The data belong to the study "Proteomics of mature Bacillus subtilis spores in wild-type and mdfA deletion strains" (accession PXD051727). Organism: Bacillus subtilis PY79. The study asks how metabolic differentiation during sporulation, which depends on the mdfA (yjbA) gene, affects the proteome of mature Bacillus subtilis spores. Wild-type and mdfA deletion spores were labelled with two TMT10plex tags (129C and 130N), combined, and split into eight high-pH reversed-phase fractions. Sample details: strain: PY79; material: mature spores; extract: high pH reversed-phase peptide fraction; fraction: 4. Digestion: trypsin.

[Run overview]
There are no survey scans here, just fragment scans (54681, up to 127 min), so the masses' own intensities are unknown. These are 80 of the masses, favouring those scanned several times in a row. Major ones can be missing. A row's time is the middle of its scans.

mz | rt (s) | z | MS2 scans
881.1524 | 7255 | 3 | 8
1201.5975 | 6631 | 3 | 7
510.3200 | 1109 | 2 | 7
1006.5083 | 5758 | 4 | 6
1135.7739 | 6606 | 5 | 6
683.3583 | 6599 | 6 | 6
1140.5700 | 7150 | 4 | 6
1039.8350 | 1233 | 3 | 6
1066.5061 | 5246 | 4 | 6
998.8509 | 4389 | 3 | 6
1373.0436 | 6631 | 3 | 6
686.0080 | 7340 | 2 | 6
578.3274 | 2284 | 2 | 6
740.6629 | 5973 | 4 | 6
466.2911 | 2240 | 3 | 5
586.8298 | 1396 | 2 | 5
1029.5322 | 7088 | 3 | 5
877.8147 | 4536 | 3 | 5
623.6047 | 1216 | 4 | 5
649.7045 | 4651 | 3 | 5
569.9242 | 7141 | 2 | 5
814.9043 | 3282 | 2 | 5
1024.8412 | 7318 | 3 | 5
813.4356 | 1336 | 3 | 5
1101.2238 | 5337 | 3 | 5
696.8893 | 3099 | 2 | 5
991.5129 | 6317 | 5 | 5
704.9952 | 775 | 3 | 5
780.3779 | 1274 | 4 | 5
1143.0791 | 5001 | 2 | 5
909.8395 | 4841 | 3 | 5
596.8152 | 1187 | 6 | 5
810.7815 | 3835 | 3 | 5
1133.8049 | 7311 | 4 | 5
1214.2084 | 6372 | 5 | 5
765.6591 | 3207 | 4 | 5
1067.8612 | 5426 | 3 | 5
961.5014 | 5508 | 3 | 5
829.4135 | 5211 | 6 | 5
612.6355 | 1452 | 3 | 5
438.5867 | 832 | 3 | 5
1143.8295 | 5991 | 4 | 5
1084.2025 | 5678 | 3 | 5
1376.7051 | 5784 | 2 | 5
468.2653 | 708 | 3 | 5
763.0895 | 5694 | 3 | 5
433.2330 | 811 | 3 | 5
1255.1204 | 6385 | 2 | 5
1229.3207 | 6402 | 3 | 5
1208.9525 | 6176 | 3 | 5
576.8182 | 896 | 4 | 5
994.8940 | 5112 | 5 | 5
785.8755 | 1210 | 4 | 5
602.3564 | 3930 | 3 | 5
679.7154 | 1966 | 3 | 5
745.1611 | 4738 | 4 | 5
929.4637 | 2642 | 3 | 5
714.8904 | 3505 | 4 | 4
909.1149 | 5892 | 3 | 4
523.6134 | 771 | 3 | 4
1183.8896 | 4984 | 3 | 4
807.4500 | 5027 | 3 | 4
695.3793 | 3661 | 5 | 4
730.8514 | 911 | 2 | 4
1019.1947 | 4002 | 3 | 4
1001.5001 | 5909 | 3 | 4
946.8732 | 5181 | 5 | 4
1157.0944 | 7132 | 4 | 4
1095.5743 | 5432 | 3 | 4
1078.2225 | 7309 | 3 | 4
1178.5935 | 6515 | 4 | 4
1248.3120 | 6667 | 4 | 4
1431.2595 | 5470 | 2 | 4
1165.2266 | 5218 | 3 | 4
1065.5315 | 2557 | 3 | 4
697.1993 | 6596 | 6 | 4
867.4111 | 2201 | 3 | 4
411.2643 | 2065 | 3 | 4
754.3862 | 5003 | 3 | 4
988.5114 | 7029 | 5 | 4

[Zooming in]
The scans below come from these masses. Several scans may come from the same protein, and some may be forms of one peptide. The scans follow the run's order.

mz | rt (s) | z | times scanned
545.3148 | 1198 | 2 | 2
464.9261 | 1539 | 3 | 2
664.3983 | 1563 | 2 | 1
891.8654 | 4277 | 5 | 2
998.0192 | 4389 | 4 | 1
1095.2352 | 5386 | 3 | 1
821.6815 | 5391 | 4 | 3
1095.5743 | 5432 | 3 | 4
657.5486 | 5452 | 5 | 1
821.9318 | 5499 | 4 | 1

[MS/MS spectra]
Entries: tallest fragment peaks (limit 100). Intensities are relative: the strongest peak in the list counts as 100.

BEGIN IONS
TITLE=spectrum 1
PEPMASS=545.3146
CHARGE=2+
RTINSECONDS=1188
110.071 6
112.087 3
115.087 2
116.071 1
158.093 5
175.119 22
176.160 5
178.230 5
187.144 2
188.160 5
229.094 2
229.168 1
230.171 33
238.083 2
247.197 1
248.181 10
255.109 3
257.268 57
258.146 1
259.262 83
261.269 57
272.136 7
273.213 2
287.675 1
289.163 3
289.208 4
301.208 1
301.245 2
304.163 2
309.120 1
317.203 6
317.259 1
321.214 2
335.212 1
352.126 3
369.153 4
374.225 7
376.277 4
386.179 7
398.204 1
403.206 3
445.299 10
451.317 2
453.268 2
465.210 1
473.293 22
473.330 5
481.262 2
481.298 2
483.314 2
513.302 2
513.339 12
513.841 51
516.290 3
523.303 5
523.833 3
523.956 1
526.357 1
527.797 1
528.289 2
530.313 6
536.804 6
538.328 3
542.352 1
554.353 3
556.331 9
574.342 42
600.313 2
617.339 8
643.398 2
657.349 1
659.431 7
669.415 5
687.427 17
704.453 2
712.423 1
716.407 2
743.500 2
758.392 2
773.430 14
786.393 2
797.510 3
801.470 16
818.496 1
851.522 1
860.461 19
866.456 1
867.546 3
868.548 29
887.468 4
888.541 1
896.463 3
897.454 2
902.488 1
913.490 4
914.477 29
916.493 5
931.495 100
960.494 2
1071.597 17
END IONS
Peptide call: (tmt)-SGVTINNR, 0.99
Protein: Probable NADH-dependent flavin oxidoreductase YqiG (yqiG, P54524)
Peak labels: 574.342 b4+ | 230.171 whole tag | 473.293 b3+ | 175.119 y1+ | 687.427 b5+ | 801.470 b6+ | 773.430 y7+ | 445.299 a3+ | 556.331 b4-H2O+ | 617.339 y5+ | 272.136 y2-NH3+ | 659.431 a5+ | 374.225 b2+ | 386.179 y3-NH3+ | 536.804 precursor-NH3++ | 317.203 b1+ | 158.093 y1-NH3+ | 669.415 b5-H2O+ | 289.208 a1+ | 516.290 y4+ | 112.087 immonium R-NH3 | 403.206 y3+ | 289.163 y2+ | 716.407 y6+ | 600.313 y5-NH3+ | 258.146 internal-GVT

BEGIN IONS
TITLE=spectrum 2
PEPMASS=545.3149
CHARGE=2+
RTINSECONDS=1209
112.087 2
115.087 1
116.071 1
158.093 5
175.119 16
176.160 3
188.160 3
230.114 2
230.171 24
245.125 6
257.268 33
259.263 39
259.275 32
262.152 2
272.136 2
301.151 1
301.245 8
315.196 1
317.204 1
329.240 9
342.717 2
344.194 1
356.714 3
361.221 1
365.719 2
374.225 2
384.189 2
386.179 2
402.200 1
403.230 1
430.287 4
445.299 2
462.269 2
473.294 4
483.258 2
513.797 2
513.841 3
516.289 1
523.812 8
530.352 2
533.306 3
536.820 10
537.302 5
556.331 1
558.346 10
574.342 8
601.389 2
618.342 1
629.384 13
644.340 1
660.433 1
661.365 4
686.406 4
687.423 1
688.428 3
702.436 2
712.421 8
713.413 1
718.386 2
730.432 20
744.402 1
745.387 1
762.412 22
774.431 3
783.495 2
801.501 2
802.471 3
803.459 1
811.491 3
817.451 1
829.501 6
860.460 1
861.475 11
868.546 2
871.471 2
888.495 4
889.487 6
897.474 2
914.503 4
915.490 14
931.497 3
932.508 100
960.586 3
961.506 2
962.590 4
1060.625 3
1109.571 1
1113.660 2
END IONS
The same precursor as scan 1 and at about the same time. Shared peaks include scan 1's b1+, b2+, b3+, b4+, b5+, y1+ and y4+.
Peptide call: (tmt)-SGVTINNR, 0.90
Protein: Probable NADH-dependent flavin oxidoreductase YqiG (yqiG, P54524)
Peak labels: 230.171 whole tag | 175.119 y1+ | 574.342 b4+ | 158.093 y1-NH3+ | 473.294 b3+ | 112.087 immonium R-NH3 | 445.299 a3+ | 374.225 b2+ | 272.136 y2-NH3+ | 386.179 y3-NH3+ | 687.423 b5+ | 317.204 b1+ | 516.289 y4+ | 556.331 b4-H2O+

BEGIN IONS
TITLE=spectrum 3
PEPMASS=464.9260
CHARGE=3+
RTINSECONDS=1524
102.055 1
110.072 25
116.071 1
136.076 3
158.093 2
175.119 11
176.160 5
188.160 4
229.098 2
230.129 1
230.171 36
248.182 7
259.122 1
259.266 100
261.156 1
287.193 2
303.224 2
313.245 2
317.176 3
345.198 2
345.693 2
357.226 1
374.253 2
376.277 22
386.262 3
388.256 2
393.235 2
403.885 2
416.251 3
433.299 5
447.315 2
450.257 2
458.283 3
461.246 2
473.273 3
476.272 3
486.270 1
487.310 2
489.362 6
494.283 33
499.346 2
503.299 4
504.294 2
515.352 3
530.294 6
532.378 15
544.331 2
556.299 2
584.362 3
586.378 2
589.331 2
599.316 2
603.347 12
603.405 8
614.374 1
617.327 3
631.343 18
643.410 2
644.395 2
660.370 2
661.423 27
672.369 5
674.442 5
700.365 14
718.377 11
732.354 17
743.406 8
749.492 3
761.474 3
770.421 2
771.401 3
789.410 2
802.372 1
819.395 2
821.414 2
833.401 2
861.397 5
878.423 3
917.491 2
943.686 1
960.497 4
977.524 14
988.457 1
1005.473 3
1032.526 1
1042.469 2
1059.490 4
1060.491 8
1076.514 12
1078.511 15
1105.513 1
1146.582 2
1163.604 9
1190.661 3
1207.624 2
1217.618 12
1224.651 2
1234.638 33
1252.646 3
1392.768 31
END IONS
Peptide call: (tmt)-WGGSDEK(tmt)R, 0.99
Protein: Probable NADH-dependent flavin oxidoreductase YqiG (yqiG, P54524)
Peak labels: 230.171 whole tag | 1392.768 precursor+ | 661.423 y3+ | 732.354 b5+ | 532.378 y2+ | 977.524 y7+ | 175.119 y1+ | 530.294 b3+ | 861.397 b6+ | 960.497 y7-NH3+ | 473.273 b2+ | 515.352 y2-NH3+ | 416.251 b1+ | 617.327 b4+ | 833.401 a6+ | 589.331 a4+ | 644.395 y3-NH3+ | 158.093 y1-NH3+ | 388.256 a1+ | 643.410 y3-H2O+ | 599.316 b4-H2O+ | 102.055 immonium E
Probably co-isolated: (tmt)-TYHSANIK(tmt) [z=3] - 376.277 y1+ | 489.362 y2+ | 494.283 b2+ | 603.405 y3+ | 631.343 b3+ | 674.442 y4+ | 718.377 b4+ | 761.474 y5+ | 789.410 b5+

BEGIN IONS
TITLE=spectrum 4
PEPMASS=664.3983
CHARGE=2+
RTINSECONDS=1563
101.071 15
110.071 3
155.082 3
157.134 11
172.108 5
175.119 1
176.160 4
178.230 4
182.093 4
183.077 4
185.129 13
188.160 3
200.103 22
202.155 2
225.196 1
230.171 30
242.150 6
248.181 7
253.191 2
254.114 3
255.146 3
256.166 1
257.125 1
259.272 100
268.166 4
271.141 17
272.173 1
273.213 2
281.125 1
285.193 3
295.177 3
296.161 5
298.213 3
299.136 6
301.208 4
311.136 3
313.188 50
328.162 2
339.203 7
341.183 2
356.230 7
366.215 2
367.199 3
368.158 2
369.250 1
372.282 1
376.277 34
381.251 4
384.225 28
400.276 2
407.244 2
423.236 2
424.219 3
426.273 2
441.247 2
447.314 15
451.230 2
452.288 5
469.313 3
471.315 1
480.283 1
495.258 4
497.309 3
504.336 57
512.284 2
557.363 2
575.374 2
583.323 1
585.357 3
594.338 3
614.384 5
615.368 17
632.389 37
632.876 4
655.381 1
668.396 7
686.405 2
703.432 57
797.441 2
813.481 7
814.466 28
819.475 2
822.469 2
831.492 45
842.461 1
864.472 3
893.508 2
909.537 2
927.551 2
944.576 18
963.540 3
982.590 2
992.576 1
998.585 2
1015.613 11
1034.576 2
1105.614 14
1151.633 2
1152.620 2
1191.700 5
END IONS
Peptide call: LAQAIQAQGAK(tmt), 0.99
Protein: Probable NADH-dependent flavin oxidoreductase YqiG (yqiG, P54524)
Peak labels: 703.432 y5+ | 504.336 y3+ | 313.188 b3+ | 831.492 y6+ | 632.389 y4+ | 376.277 y1+ | 230.171 whole tag | 814.466 y6-NH3+ | 384.225 b4+ | 200.103 internal-AQ | 944.576 y7+ | 615.368 y4-NH3+ | 271.141 internal-AQA | 447.314 y2+ | 101.071 immonium Q | 185.129 b2+ | 1015.613 y8+ | 157.134 a2+ | 356.230 a4+ | 242.150 internal-IQ | 172.108 internal-AQ-CO | 296.161 b3-NH3+ | 614.384 y4-H2O+ | 497.309 b5+ | 367.199 b4-NH3+ | 469.313 a5+ | 295.177 b3-H2O+ | 285.193 a3+ | 998.585 y8-NH3+ | 328.162 internal-QAQ | 366.215 b4-H2O+ | 686.405 y5-NH3+ | 441.247 internal-QAIQ | 927.551 y7-NH3+ | 480.283 b5-NH3+ | 257.125 internal-AQG

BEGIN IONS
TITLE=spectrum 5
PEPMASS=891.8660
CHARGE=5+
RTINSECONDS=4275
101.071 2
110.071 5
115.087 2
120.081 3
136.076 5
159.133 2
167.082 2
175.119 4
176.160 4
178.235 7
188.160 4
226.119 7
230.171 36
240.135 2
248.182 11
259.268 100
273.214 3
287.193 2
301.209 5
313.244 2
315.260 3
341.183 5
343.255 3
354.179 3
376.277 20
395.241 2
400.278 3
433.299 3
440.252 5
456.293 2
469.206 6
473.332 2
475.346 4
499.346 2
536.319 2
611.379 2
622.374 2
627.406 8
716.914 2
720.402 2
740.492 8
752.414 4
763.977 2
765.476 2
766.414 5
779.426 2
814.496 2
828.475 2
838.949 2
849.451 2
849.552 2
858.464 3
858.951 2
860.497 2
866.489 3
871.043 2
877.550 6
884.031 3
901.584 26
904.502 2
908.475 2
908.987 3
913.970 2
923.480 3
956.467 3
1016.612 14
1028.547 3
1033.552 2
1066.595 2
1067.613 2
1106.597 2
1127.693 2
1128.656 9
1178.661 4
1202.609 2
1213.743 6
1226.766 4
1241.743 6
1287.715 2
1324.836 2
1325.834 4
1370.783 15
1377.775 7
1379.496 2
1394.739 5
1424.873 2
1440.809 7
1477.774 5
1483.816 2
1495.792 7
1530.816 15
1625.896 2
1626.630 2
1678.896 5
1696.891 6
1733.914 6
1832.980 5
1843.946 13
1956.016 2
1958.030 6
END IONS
Peptide call: (tmt)-AVVQIHHGGIEC(cam)PSELVPQQDVVGPSDVFDN(deam)GK(tmt)QIAR, 0.99
Protein: Probable NADH-dependent flavin oxidoreductase YqiG (yqiG, P54524)
Peak labels: 230.171 whole tag | 901.584 y6+ | 1530.816 b12+ | 1370.783 b11+ | 1016.612 y7+ | 1843.946 b15+ | 1128.656 b9+ | 740.492 b5+ | 627.406 b4+ | 1377.775 y10+ | 469.206 internal-PQQD | 1241.743 b10+ | 1213.743 a10+ | 1733.914 y14+ | 877.550 b6+ | 1696.891 b14-H2O+ | 110.071 immonium H | 1832.980 y15+ | 301.209 b1+ | 341.183 internal-VGPS | 175.119 y1+ | 400.278 b2+ | 1028.547 b17++ | 120.081 immonium F | 354.179 internal-PQQ | 273.214 a1+ | 908.475 y15-NH3++ | 499.346 b3+ | 838.949 y13++ | 536.319 b8++ | 858.951 y14-NH3++ | 913.970 b15-NH3++ | 101.071 immonium Q | 849.552 a6+

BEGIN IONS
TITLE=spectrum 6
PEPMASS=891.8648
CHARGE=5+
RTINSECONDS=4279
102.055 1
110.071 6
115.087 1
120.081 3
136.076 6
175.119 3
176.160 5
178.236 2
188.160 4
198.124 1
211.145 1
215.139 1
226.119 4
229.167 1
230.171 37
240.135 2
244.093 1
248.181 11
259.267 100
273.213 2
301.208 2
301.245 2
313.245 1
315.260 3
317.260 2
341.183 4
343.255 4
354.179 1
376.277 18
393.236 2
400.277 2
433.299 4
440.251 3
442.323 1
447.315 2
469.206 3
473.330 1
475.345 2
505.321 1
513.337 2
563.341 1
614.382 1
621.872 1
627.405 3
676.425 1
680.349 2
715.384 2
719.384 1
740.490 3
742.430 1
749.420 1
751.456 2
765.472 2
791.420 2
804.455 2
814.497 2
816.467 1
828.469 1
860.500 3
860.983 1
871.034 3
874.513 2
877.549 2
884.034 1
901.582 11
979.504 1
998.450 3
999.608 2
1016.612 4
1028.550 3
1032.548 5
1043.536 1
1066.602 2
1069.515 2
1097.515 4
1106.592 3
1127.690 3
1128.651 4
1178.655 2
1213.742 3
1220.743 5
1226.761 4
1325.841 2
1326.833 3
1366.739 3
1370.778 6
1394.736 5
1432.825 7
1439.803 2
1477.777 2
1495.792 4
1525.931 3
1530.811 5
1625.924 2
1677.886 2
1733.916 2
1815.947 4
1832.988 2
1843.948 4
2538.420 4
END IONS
The same precursor as scan 5 and at about the same time. Shared peaks include that scan's b12+, b15+, b17++, y1+, y6+, y7+, y14+ and y15+.
Peptide call: (tmt)-AVVQIHHGGIEC(cam)PSELVPQQDVVGPSDVFDN(deam)GK(tmt)QIAR, 0.90
Protein: Probable NADH-dependent flavin oxidoreductase YqiG (yqiG, P54524)
Peak labels: 230.171 whole tag | 901.582 y6+ | 1370.778 b11+ | 110.071 immonium H | 1530.811 b12+ | 1016.612 y7+ | 1128.651 b9+ | 1815.947 y15-NH3+ | 1843.948 b15+ | 740.490 b5+ | 175.119 y1+ | 120.081 immonium F | 627.405 b4+ | 1028.550 b17++ | 877.549 b6+ | 1832.988 y15+ | 301.208 b1+ | 273.213 a1+ | 1733.916 y14+ | 400.277 b2+ | 102.055 immonium E

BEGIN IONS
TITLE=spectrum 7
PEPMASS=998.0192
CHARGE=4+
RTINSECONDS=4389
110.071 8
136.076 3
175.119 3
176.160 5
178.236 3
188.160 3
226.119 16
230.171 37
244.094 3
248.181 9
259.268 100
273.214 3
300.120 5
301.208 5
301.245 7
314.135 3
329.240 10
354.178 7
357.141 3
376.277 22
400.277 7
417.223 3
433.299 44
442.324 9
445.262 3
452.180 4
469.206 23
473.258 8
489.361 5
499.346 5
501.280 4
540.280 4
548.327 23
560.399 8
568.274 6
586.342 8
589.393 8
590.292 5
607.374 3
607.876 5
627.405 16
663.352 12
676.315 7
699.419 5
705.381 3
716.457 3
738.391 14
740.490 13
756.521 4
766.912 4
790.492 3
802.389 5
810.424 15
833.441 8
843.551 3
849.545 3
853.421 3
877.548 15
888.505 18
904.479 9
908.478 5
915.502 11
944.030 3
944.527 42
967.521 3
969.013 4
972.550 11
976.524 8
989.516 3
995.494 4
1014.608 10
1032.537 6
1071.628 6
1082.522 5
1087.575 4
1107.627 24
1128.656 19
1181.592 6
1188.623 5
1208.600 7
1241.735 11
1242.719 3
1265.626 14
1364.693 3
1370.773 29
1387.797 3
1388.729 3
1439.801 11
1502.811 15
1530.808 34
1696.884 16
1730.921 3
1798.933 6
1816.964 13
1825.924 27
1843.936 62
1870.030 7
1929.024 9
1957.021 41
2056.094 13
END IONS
Peptide call: (tmt)-AVVQIHHGGIEC(cam)PSELVPQQDVVGPSDVFDN(deam)GK(tmt) picked at isotope +2, 0.90
Protein: Probable NADH-dependent flavin oxidoreductase YqiG (yqiG, P54524)
Peak labels: 1843.936 b15+ | 433.299 y2+ | 1957.021 b16+ | 230.171 whole tag | 1530.808 b12+ | 1370.773 b11+ | 1825.924 b15-H2O+ | 469.206 internal-PQQD | 548.327 y3+ | 376.277 y1+ | 1128.656 b9+ | 226.119 internal-PQ | 627.405 b4+ | 1696.884 b14-H2O+ | 877.548 b6+ | 1502.811 a12+ | 810.424 y5+ | 1265.626 y10+ | 2056.094 b17+ | 740.490 b5+ | 663.352 y4+ | 1241.735 b10+ | 1014.608 b7+ | 1929.024 a16+ | 110.071 immonium H | 400.277 b2+ | 354.178 internal-PQQ | 1208.600 y9+ | 1071.628 b8+ | 568.274 internal-PQQDV | 499.346 b3+ | 300.120 internal-PSD | 301.208 b1+ | 357.141 internal-GPSD | 244.094 internal-QD | 273.214 a1+ | 1364.693 y11+ | 314.135 internal-PSE

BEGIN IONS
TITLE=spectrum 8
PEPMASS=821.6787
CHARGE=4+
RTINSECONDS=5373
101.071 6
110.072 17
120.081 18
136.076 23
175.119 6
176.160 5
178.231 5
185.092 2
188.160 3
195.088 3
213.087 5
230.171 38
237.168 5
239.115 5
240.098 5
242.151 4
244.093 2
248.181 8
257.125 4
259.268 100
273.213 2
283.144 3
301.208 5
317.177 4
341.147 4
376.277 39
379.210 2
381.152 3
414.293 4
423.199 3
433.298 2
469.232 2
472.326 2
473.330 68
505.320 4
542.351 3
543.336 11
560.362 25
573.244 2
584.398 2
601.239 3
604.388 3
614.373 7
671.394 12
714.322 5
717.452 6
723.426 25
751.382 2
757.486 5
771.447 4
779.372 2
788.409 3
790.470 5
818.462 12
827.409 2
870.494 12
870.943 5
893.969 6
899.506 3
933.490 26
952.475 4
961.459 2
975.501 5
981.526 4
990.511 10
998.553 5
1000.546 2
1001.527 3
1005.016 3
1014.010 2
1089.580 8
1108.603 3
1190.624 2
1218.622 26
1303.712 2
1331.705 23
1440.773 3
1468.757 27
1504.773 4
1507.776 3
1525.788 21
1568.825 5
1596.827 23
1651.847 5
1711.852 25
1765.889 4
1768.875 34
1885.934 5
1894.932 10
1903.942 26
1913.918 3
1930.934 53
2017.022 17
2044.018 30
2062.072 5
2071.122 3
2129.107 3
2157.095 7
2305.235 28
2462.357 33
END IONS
Peptide call: (tmt)-AIEAGFDGVEIHGAN(deam)GYLIQQFYSPK(tmt), 0.90
Protein: Probable NADH-dependent flavin oxidoreductase YqiG (yqiG, P54524)
Peak labels: 473.330 y2+ | 376.277 y1+ | 230.171 whole tag | 1768.875 b16+ | 1468.757 b12+ | 1218.622 b10+ | 933.490 b7+ | 723.426 y4+ | 560.362 y3+ | 1711.852 b15+ | 1596.827 b14+ | 1331.705 b11+ | 136.076 immonium Y | 1525.788 b13+ | 120.081 immonium F | 110.072 immonium H | 870.494 y5+ | 818.462 b6+ | 671.394 b5+ | 543.336 b3+ | 990.511 b8+ | 1089.580 b9+ | 614.373 b4+ | 101.071 immonium Q | 301.208 b1+ | 237.168 y2++ | 998.553 y6+ | 1568.825 a14+ | 790.470 a6+ | 257.125 internal-QQ | 414.293 b2+ | 242.151 internal-IQ | 981.526 y6-NH3+ | 542.351 y3-H2O+ | 195.088 internal-HG | 381.152 internal-HGAN(deam) | 1507.776 b13-H2O+ | 1913.918 b17-H2O+ | 1108.603 y7-H2O+ | 1440.773 a12+ | 185.092 internal-SP | 273.213 a1+ | 379.210 internal-IHGA | 1303.712 a11+ | 1190.624 a10+ | 244.093 internal-GAN(deam) | 1014.010 b18-H2O++

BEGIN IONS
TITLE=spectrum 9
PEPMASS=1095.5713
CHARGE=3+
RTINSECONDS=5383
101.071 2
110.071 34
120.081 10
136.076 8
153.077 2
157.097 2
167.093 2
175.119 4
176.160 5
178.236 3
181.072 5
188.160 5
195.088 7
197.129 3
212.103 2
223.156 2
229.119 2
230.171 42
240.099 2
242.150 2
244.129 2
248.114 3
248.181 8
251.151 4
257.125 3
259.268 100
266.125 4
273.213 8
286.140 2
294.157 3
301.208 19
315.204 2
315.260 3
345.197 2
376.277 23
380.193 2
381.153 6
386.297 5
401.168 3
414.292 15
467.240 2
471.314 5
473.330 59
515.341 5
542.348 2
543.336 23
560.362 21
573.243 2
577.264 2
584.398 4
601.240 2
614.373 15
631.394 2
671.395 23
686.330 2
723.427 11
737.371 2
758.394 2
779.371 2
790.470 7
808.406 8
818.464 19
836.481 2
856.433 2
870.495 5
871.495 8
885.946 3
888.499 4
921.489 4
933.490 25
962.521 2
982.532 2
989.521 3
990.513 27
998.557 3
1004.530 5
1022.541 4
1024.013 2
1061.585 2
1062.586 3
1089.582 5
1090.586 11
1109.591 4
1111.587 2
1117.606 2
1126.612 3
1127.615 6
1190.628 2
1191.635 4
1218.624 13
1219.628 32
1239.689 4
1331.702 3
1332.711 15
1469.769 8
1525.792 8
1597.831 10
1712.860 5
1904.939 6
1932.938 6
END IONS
Peptide call: (tmt)-AIEAGFDGVEIHGAN(deam)GYLIQQFYSPK(tmt) picked at isotope +1, 0.90
Protein: Probable NADH-dependent flavin oxidoreductase YqiG (yqiG, P54524)
Peak labels: 473.330 y2+ | 230.171 whole tag | 110.071 immonium H | 1219.628 b10+ 13C | 990.513 b8+ | 933.490 b7+ | 543.336 b3+ | 671.395 b5+ | 376.277 y1+ | 560.362 y3+ | 301.208 b1+ | 818.464 b6+ | 1332.711 b11+ 13C | 414.292 b2+ | 614.373 b4+ | 1218.624 b10+ | 1090.586 b9+ 13C | 723.427 y4+ | 120.081 immonium F | 273.213 a1+ | 136.076 immonium Y | 871.495 y5+ 13C | 1525.792 b13+ | 195.088 internal-HG | 790.470 a6+ | 1127.615 y7+ 13C | 381.153 internal-HGAN(deam) | 1089.582 b9+ | 386.297 a2+ | 870.495 y5+ | 515.341 a3+ | 266.125 internal-HGA | 1239.689 y8+ | 251.151 internal-IH | 1109.591 y7-NH3+ | 1191.635 a10+ 13C | 998.557 y6+ | 1062.586 a9+ 13C | 1331.702 b11+ | 257.125 internal-QQ | 1126.612 y7+ | 401.168 internal-DGVE | 1190.628 a10+ | 223.156 internal-IH-CO | 962.521 a8+ | 242.150 internal-IQ | 1061.585 a9+ | 167.093 internal-HG-CO | 286.140 internal-GVE | 101.071 immonium Q | 229.119 internal-VE | 856.433 b15++ | 157.097 internal-GV | 380.193 internal-EIH | 542.348 y3-H2O+

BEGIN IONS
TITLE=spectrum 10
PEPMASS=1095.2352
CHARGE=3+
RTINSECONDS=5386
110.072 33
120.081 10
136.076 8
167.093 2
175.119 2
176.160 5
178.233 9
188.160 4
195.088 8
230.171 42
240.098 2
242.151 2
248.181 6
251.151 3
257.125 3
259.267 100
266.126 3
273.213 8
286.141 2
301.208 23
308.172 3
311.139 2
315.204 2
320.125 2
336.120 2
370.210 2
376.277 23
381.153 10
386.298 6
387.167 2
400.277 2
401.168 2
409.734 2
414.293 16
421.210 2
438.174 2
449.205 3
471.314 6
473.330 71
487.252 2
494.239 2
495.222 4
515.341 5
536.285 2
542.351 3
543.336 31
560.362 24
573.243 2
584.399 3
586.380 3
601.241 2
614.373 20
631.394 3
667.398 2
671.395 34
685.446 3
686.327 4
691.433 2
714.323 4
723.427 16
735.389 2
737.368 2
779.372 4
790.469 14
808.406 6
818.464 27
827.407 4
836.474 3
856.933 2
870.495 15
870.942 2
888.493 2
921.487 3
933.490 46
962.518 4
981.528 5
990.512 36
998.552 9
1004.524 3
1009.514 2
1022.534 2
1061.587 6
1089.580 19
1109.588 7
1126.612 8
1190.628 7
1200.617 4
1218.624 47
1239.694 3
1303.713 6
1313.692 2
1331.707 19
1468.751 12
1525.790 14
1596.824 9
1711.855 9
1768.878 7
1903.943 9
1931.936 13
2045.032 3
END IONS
Same neutral mass as scan 8, at another charge and at about the same time. The peaks in common include scan 8's b15+, b16+, y1+, y2+, y3+, y4+, y5+ and y6+.
Peptide call: (tmt)-AIEAGFDGVEIHGAN(deam)GYLIQQFYSPK(tmt), 0.99
Protein: Probable NADH-dependent flavin oxidoreductase YqiG (yqiG, P54524)
Peak labels: 473.330 y2+ | 1218.624 b10+ | 933.490 b7+ | 230.171 whole tag | 990.512 b8+ | 671.395 b5+ | 110.072 immonium H | 543.336 b3+ | 818.464 b6+ | 560.362 y3+ | 376.277 y1+ | 301.208 b1+ | 614.373 b4+ | 1089.580 b9+ | 1331.707 b11+ | 414.293 b2+ | 723.427 y4+ | 870.495 y5+ | 1525.790 b13+ | 790.469 a6+ | 1931.936 b17+ | 120.081 immonium F | 381.153 internal-HGAN(deam) | 1711.855 b15+ | 1903.943 a17+ | 998.552 y6+ | 1596.824 b14+ | 273.213 a1+ | 1126.612 y7+ | 195.088 internal-HG | 136.076 immonium Y | 1768.878 b16+ | 1190.628 a10+ | 1109.588 y7-NH3+ | 1061.587 a9+ | 386.298 a2+ | 1303.713 a11+ | 981.528 y6-NH3+ | 515.341 a3+ | 495.222 internal-FYSP | 962.518 a8+ | 1200.617 b10-H2O+ | 1239.694 y8+ | 266.126 internal-HGA | 257.125 internal-QQ | 251.151 internal-IH | 449.205 internal-N(deam)GYL | 2045.032 b18+ | 308.172 internal-IHG | 542.351 y3-H2O+ | 586.380 a4+ | 336.120 internal-N(deam)GY | 401.168 internal-DGVE | 242.151 internal-IQ | 320.125 internal-GFD | 167.093 internal-HG-CO | 370.210 internal-IQQ | 311.139 internal-FY | 1313.692 b11-H2O+ | 286.141 internal-GVE

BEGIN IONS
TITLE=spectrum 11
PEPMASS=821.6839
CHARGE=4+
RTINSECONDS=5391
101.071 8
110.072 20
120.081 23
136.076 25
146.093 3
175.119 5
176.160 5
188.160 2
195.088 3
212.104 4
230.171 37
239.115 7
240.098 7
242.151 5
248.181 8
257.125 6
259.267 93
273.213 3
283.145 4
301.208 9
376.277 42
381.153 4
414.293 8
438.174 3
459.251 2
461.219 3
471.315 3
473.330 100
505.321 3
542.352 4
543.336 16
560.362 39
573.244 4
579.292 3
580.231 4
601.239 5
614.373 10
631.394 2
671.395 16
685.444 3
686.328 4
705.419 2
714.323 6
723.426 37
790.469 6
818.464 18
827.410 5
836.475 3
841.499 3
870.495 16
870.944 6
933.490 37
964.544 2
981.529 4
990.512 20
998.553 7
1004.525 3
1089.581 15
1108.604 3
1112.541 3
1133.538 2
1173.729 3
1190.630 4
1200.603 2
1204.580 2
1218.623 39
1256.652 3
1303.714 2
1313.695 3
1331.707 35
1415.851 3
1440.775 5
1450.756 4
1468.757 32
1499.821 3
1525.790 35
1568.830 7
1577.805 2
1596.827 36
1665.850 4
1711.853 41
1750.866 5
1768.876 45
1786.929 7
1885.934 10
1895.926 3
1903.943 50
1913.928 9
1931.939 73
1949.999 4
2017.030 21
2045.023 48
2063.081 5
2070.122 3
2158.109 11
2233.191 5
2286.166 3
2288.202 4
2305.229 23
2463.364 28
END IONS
Same precursor as scan 8 and at about the same time. Shared peaks include that scan's b15+, b16+, y1+, y2+, y3+, y4+, y5+ and y6+.
Peptide call: (tmt)-AIEAGFDGVEIHGAN(deam)GYLIQQFYSPK(tmt), 0.95
Protein: Probable NADH-dependent flavin oxidoreductase YqiG (yqiG, P54524)
Peak labels: 473.330 y2+ | 1931.939 b17+ | 1903.943 a17+ | 2045.023 b18+ | 1768.876 b16+ | 376.277 y1+ | 1711.853 b15+ | 560.362 y3+ | 1218.623 b10+ | 230.171 whole tag | 723.426 y4+ | 933.490 b7+ | 1596.827 b14+ | 1331.707 b11+ | 1525.790 b13+ | 1468.757 b12+ | 136.076 immonium Y | 120.081 immonium F | 2017.030 a18+ | 110.072 immonium H | 990.512 b8+ | 818.464 b6+ | 870.495 y5+ | 671.395 b5+ | 543.336 b3+ | 1089.581 b9+ | 2158.109 b19+ | 614.373 b4+ | 1913.928 b17-H2O+ | 301.208 b1+ | 414.293 b2+ | 101.071 immonium Q | 998.553 y6+ | 1568.830 a14+ | 790.469 a6+ | 257.125 internal-QQ | 1440.775 a12+ | 1750.866 b16-H2O+ | 242.151 internal-IQ | 1450.756 b12-H2O+ | 981.529 y6-NH3+ | 381.153 internal-HGAN(deam) | 542.352 y3-H2O+ | 1190.630 a10+ | 1108.604 y7-H2O+ | 2286.166 b20+ | 195.088 internal-HG | 273.213 a1+ | 1313.695 b11-H2O+ | 1200.603 b10-H2O+ | 1303.714 a11+ | 705.419 y4-H2O+

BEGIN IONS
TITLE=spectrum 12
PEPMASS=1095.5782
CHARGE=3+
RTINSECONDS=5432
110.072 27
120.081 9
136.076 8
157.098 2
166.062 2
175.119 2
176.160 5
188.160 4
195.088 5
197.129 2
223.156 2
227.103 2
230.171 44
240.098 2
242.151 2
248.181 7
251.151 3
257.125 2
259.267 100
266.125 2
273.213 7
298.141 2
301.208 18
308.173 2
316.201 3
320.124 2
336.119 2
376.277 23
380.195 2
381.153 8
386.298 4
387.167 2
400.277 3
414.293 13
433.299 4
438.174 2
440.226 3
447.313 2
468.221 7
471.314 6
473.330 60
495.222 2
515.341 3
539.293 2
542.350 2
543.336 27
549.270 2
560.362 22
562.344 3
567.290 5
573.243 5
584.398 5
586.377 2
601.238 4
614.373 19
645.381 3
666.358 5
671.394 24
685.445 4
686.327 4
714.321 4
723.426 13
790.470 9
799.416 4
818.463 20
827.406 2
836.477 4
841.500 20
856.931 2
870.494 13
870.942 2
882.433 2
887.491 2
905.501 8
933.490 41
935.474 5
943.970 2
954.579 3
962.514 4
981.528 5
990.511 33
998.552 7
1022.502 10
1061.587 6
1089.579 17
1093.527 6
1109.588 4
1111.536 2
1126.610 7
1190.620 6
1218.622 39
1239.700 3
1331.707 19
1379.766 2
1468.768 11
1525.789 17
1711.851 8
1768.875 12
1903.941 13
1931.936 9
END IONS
Peptide call: (tmt)-AIEAGFDGVEIHGAN(deam)GYLIQQFYSPK(tmt) picked at isotope +1, 0.90
Protein: Probable NADH-dependent flavin oxidoreductase YqiG (yqiG, P54524)
Peak labels: 473.330 y2+ | 230.171 whole tag | 933.490 b7+ | 1218.622 b10+ | 990.511 b8+ | 110.072 immonium H | 543.336 b3+ | 671.394 b5+ | 376.277 y1+ | 560.362 y3+ | 818.463 b6+ | 614.373 b4+ | 1331.707 b11+ | 301.208 b1+ | 1089.579 b9+ | 1525.789 b13+ | 1903.941 a17+ | 414.293 b2+ | 723.426 y4+ | 870.494 y5+ | 1768.875 b16+ | 1468.768 b12+ | 790.470 a6+ | 1931.936 b17+ | 120.081 immonium F | 136.076 immonium Y | 1711.851 b15+ | 905.501 a7+ | 381.153 internal-HGAN(deam) | 273.213 a1+ | 1126.610 y7+ | 998.552 y6+ | 1061.587 a9+ | 195.088 internal-HG | 981.528 y6-NH3+ | 1109.588 y7-NH3+ | 386.298 a2+ | 962.514 a8+ | 515.341 a3+ | 1239.700 y8+ | 251.151 internal-IH | 495.222 internal-FYSP | 157.098 internal-GV | 586.377 a4+ | 257.125 internal-QQ | 266.125 internal-HGA | 308.173 internal-IHG | 380.195 internal-EIH | 542.350 y3-H2O+ | 242.151 internal-IQ | 336.119 internal-N(deam)GY | 320.124 internal-GFD | 223.156 internal-IH-CO

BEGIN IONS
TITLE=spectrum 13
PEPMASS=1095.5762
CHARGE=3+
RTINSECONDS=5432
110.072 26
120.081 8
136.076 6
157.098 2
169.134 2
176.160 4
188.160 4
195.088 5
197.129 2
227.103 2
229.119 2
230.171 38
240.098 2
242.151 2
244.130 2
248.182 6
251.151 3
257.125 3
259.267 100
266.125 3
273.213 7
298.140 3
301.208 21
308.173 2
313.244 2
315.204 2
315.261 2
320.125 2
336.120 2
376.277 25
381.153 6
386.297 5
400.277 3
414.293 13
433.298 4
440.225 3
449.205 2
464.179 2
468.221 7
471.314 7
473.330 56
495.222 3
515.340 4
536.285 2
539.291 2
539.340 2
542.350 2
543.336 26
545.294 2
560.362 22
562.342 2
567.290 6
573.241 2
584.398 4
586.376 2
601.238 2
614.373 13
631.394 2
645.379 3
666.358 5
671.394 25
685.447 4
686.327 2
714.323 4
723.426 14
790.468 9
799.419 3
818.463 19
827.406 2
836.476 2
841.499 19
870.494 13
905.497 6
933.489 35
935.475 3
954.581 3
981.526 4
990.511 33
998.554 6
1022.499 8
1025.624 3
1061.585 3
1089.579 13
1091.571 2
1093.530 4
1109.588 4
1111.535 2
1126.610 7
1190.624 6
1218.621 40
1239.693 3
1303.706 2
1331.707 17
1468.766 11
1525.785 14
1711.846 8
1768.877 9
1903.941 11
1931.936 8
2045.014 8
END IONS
Peptide call: (tmt)-AIEAGFDGVEIHGAN(deam)GYLIQQFYSPK(tmt) picked at isotope +1, 0.90
Protein: Probable NADH-dependent flavin oxidoreductase YqiG (yqiG, P54524)
Peak labels: 473.330 y2+ | 1218.621 b10+ | 230.171 whole tag | 933.489 b7+ | 990.511 b8+ | 110.072 immonium H | 543.336 b3+ | 671.394 b5+ | 376.277 y1+ | 560.362 y3+ | 301.208 b1+ | 818.463 b6+ | 1331.707 b11+ | 723.426 y4+ | 1525.785 b13+ | 1089.579 b9+ | 870.494 y5+ | 614.373 b4+ | 414.293 b2+ | 1903.941 a17+ | 1468.766 b12+ | 1768.877 b16+ | 790.468 a6+ | 120.081 immonium F | 1931.936 b17+ | 1711.846 b15+ | 2045.014 b18+ | 1126.610 y7+ | 273.213 a1+ | 1190.624 a10+ | 136.076 immonium Y | 905.497 a7+ | 381.153 internal-HGAN(deam) | 998.554 y6+ | 195.088 internal-HG | 386.297 a2+ | 1109.588 y7-NH3+ | 981.526 y6-NH3+ | 515.340 a3+ | 251.151 internal-IH | 1061.585 a9+ | 1239.693 y8+ | 495.222 internal-FYSP | 257.125 internal-QQ | 266.125 internal-HGA | 586.376 a4+ | 1303.706 a11+ | 542.350 y3-H2O+ | 308.173 internal-IHG | 242.151 internal-IQ | 336.120 internal-N(deam)GY | 449.205 internal-N(deam)GYL | 157.098 internal-GV | 320.125 internal-GFD | 229.119 internal-VE

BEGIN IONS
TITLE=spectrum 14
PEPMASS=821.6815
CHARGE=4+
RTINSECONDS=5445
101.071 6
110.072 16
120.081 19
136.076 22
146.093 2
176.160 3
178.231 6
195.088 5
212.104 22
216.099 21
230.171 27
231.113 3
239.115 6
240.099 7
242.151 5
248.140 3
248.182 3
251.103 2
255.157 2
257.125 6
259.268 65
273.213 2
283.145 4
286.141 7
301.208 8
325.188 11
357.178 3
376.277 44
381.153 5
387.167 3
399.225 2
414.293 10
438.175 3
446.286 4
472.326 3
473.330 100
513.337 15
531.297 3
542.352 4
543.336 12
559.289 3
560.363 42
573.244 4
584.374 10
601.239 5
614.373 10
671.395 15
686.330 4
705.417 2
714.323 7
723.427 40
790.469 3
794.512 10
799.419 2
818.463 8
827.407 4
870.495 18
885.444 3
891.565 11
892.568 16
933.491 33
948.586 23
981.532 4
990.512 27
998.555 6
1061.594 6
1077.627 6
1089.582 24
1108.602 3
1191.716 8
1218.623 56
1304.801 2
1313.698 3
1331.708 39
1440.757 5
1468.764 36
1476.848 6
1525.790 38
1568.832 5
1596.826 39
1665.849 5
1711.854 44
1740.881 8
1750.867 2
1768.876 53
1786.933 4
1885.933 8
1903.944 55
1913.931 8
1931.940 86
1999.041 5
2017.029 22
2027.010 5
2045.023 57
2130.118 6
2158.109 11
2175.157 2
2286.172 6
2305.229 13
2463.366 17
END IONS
The same precursor as scan 11. The peaks in common include scan 11's b19+, b20+, y1+, y2+, y3+, y4+, y5+ and y6+.
Peptide call: (tmt)-AIEAGFDGVEIHGAN(deam)GYLIQQFYSPK(tmt), 0.95
Protein: Probable NADH-dependent flavin oxidoreductase YqiG (yqiG, P54524)
Peak labels: 473.330 y2+ | 1931.940 b17+ | 2045.023 b18+ | 1218.623 b10+ | 1903.944 a17+ | 1768.876 b16+ | 376.277 y1+ | 1711.854 b15+ | 560.363 y3+ | 723.427 y4+ | 1331.708 b11+ | 1596.826 b14+ | 1525.790 b13+ | 1468.764 b12+ | 933.491 b7+ | 990.512 b8+ | 230.171 whole tag | 1089.582 b9+ | 2017.029 a18+ | 136.076 immonium Y | 120.081 immonium F | 870.495 y5+ | 110.072 immonium H | 671.395 b5+ | 543.336 b3+ | 2158.109 b19+ | 614.373 b4+ | 414.293 b2+ | 301.208 b1+ | 1913.931 b17-H2O+ | 1740.881 a16+ | 818.463 b6+ | 286.141 internal-GVE | 998.555 y6+ | 101.071 immonium Q | 2286.172 b20+ | 257.125 internal-QQ | 2130.118 a19+ | 381.153 internal-HGAN(deam) | 242.151 internal-IQ | 2027.010 b18-H2O+ | 1568.832 a14+ | 195.088 internal-HG | 981.532 y6-NH3+ | 542.352 y3-H2O+ | 1313.698 b11-H2O+ | 1108.602 y7-H2O+ | 790.469 a6+ | 251.103 internal-YS | 273.213 a1+ | 1750.867 b16-H2O+ | 705.417 y4-H2O+ | 399.225 internal-GVEI

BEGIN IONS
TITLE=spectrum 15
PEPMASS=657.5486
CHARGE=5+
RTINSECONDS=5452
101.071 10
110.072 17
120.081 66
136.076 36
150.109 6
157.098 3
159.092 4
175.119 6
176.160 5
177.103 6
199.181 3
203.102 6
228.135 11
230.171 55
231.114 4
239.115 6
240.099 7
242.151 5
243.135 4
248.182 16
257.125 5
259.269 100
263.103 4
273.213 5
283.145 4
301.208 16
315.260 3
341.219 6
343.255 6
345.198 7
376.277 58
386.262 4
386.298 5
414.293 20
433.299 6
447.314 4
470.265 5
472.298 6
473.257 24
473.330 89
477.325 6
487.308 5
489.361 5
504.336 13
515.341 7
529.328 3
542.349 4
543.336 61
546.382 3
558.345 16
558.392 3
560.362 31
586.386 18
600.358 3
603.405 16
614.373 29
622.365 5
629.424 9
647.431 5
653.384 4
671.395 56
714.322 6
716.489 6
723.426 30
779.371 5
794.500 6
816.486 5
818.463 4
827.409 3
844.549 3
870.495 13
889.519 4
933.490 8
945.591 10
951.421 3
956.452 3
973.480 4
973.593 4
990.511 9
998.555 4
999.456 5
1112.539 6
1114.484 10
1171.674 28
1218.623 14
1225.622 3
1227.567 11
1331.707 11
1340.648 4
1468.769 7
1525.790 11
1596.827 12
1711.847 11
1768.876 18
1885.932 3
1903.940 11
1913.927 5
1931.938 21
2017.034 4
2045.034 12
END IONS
Same neutral mass as scan 11, in a different charge state. The peaks in common include scan 11's b17+, b18+, y1+, y2+, y3+, y4+, y5+ and y6+.
Peptide call: (tmt)-AIEAGFDGVEIHGAN(deam)GYLIQQFYSPK(tmt), 0.98
Protein: Probable NADH-dependent flavin oxidoreductase YqiG (yqiG, P54524)
Peak labels: 473.330 y2+ | 120.081 immonium F | 543.336 b3+ | 376.277 y1+ | 671.395 b5+ | 230.171 whole tag | 136.076 immonium Y | 560.362 y3+ | 723.426 y4+ | 614.373 b4+ | 1931.938 b17+ | 414.293 b2+ | 1768.876 b16+ | 110.072 immonium H | 301.208 b1+ | 1218.623 b10+ | 870.495 y5+ | 1596.827 b14+ | 2045.034 b18+ | 1525.790 b13+ | 1903.940 a17+ | 1711.847 b15+ | 1331.707 b11+ | 101.071 immonium Q | 990.511 b8+ | 933.490 b7+ | 515.341 a3+ | 1468.769 b12+ | 257.125 internal-QQ | 242.151 internal-IQ | 273.213 a1+ | 1913.927 b17-H2O+ | 386.298 a2+ | 542.349 y3-H2O+ | 818.463 b6+ | 2017.034 a18+ | 243.135 internal-IE | 263.103 internal-FD | 998.555 y6+ | 653.384 b5-H2O+ | 157.098 internal-GV

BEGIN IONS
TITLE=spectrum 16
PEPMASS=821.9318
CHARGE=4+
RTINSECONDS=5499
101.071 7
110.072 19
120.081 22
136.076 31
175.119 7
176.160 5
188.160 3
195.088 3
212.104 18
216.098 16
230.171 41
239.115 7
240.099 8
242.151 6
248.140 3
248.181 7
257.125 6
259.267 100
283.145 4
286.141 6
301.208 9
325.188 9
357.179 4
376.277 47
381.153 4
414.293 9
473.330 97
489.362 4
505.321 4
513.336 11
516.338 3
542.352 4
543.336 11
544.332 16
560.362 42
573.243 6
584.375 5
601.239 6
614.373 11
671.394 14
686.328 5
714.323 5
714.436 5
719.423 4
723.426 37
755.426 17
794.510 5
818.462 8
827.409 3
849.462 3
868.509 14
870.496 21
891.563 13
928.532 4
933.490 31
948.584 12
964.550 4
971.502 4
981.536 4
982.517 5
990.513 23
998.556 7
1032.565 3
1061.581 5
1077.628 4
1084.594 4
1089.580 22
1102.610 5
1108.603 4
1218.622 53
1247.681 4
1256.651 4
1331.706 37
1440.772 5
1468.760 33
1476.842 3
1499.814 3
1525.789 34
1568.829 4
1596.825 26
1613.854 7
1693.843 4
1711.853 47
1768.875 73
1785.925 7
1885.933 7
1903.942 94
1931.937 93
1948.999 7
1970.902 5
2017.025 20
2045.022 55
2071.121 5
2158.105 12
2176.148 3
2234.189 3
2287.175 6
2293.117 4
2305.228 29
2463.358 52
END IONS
Peptide call: (tmt)-AIEAGFDGVEIHGAN(deam)GYLIQQFYSPK(tmt) picked at isotope +1, 0.90
Protein: Probable NADH-dependent flavin oxidoreductase YqiG (yqiG, P54524)
Peak labels: 473.330 y2+ | 1903.942 a17+ | 1931.937 b17+ | 1768.875 b16+ | 2045.022 b18+ | 1218.622 b10+ | 1711.853 b15+ | 376.277 y1+ | 560.362 y3+ | 230.171 whole tag | 723.426 y4+ | 1331.706 b11+ | 1525.789 b13+ | 1468.760 b12+ | 933.490 b7+ | 136.076 immonium Y | 1596.825 b14+ | 990.513 b8+ | 120.081 immonium F | 1089.580 b9+ | 870.496 y5+ | 2017.025 a18+ | 110.072 immonium H | 671.394 b5+ | 2158.105 b19+ | 614.373 b4+ | 543.336 b3+ | 414.293 b2+ | 301.208 b1+ | 818.462 b6+ | 998.556 y6+ | 101.071 immonium Q | 257.125 internal-QQ | 242.151 internal-IQ | 286.141 internal-GVE | 1061.581 a9+ | 1440.772 a12+ | 981.536 y6-NH3+ | 1693.843 b15-H2O+ | 1568.829 a14+ | 1108.603 y7-H2O+ | 542.352 y3-H2O+ | 381.153 internal-HGAN(deam) | 195.088 internal-HG

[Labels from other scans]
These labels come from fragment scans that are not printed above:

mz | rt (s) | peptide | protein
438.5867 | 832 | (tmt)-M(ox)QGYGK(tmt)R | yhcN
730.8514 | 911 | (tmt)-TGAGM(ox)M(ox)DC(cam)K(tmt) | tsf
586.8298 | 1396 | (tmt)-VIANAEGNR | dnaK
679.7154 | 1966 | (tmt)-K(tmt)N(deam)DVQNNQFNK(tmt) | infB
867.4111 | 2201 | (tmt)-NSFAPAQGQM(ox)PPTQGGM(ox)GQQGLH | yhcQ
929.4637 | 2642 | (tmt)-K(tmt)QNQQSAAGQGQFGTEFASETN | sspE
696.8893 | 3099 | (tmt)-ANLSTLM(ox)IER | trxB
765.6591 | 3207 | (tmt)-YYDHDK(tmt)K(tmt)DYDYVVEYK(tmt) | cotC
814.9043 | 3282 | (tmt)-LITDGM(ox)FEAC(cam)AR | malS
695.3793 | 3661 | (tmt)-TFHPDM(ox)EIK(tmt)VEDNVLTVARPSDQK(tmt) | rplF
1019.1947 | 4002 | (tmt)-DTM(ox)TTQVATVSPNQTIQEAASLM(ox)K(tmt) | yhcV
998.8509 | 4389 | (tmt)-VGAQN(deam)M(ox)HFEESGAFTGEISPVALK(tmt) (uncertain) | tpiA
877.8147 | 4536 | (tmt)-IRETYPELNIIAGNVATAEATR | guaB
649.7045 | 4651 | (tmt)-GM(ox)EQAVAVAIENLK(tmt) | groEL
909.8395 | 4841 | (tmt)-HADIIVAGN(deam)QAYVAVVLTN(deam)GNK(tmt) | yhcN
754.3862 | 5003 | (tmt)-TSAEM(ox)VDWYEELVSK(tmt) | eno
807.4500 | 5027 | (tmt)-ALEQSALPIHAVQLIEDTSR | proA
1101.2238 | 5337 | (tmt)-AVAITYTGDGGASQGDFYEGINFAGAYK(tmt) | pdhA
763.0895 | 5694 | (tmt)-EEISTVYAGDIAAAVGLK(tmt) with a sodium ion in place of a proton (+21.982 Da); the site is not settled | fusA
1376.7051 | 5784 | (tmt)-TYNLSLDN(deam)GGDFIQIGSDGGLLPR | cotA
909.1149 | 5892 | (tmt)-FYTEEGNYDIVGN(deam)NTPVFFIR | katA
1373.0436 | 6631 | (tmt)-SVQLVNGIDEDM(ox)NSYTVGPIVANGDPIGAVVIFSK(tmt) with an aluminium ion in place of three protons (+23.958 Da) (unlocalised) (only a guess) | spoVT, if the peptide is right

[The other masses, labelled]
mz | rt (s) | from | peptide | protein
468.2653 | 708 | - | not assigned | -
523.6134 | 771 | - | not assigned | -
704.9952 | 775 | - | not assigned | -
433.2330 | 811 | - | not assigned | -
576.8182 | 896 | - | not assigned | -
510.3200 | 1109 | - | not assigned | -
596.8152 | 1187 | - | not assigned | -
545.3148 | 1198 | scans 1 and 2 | (tmt)-SGVTINNR | yqiG
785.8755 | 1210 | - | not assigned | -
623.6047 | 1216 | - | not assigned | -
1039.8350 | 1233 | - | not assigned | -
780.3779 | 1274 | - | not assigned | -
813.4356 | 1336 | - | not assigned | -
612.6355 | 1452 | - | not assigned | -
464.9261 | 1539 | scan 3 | (tmt)-WGGSDEK(tmt)R | yqiG
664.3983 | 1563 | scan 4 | LAQAIQAQGAK(tmt) | yqiG
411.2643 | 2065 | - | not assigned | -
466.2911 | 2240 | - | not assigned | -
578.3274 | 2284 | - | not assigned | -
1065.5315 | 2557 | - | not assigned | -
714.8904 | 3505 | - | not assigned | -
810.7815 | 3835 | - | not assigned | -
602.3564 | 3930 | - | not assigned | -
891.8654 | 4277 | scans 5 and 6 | (tmt)-AVVQIHHGGIEC(cam)PSELVPQQDVVGPSDVFDN(deam)GK(tmt)QIAR | yqiG
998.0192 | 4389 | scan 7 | (tmt)-AVVQIHHGGIEC(cam)PSELVPQQDVVGPSDVFDN(deam)GK(tmt) picked at isotope +2 | yqiG
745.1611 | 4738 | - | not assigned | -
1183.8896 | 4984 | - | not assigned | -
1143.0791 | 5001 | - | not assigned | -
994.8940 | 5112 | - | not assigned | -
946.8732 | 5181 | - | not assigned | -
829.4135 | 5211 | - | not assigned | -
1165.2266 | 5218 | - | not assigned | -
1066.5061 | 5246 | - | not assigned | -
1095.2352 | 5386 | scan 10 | (tmt)-AIEAGFDGVEIHGAN(deam)GYLIQQFYSPK(tmt) | yqiG
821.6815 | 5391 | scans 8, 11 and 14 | (tmt)-AIEAGFDGVEIHGAN(deam)GYLIQQFYSPK(tmt) | yqiG
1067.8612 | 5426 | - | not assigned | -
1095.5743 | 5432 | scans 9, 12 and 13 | (tmt)-AIEAGFDGVEIHGAN(deam)GYLIQQFYSPK(tmt) picked at isotope +1 | yqiG
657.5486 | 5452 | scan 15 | (tmt)-AIEAGFDGVEIHGAN(deam)GYLIQQFYSPK(tmt) | yqiG
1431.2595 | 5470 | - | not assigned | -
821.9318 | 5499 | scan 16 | (tmt)-AIEAGFDGVEIHGAN(deam)GYLIQQFYSPK(tmt) picked at isotope +1 | yqiG
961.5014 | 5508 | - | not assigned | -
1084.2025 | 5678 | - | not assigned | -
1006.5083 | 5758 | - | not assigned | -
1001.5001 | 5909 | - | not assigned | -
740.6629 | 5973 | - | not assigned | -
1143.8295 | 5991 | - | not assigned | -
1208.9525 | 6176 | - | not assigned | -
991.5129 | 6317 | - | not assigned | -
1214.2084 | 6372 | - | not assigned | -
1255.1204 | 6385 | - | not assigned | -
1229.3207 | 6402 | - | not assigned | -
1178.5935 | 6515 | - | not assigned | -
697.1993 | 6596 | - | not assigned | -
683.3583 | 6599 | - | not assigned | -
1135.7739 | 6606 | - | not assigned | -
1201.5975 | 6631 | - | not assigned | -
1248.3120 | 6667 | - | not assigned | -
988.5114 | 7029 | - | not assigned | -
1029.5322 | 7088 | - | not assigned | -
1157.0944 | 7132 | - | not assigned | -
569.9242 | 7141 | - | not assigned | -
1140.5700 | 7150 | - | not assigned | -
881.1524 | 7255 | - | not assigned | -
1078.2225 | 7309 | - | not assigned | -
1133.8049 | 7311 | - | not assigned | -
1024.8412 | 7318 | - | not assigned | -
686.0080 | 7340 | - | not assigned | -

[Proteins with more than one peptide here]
- Scans 1, 2, 3, 4, 5, 6, 7, 8, 9, 10, 11, 12, 13, 14, 15 and 16: 6 peptides of Probable NADH-dependent flavin oxidoreductase YqiG (yqiG, P54524). These scans cover residues 16-23, 90-137, 158-183 and 191-198 of its 372 residues.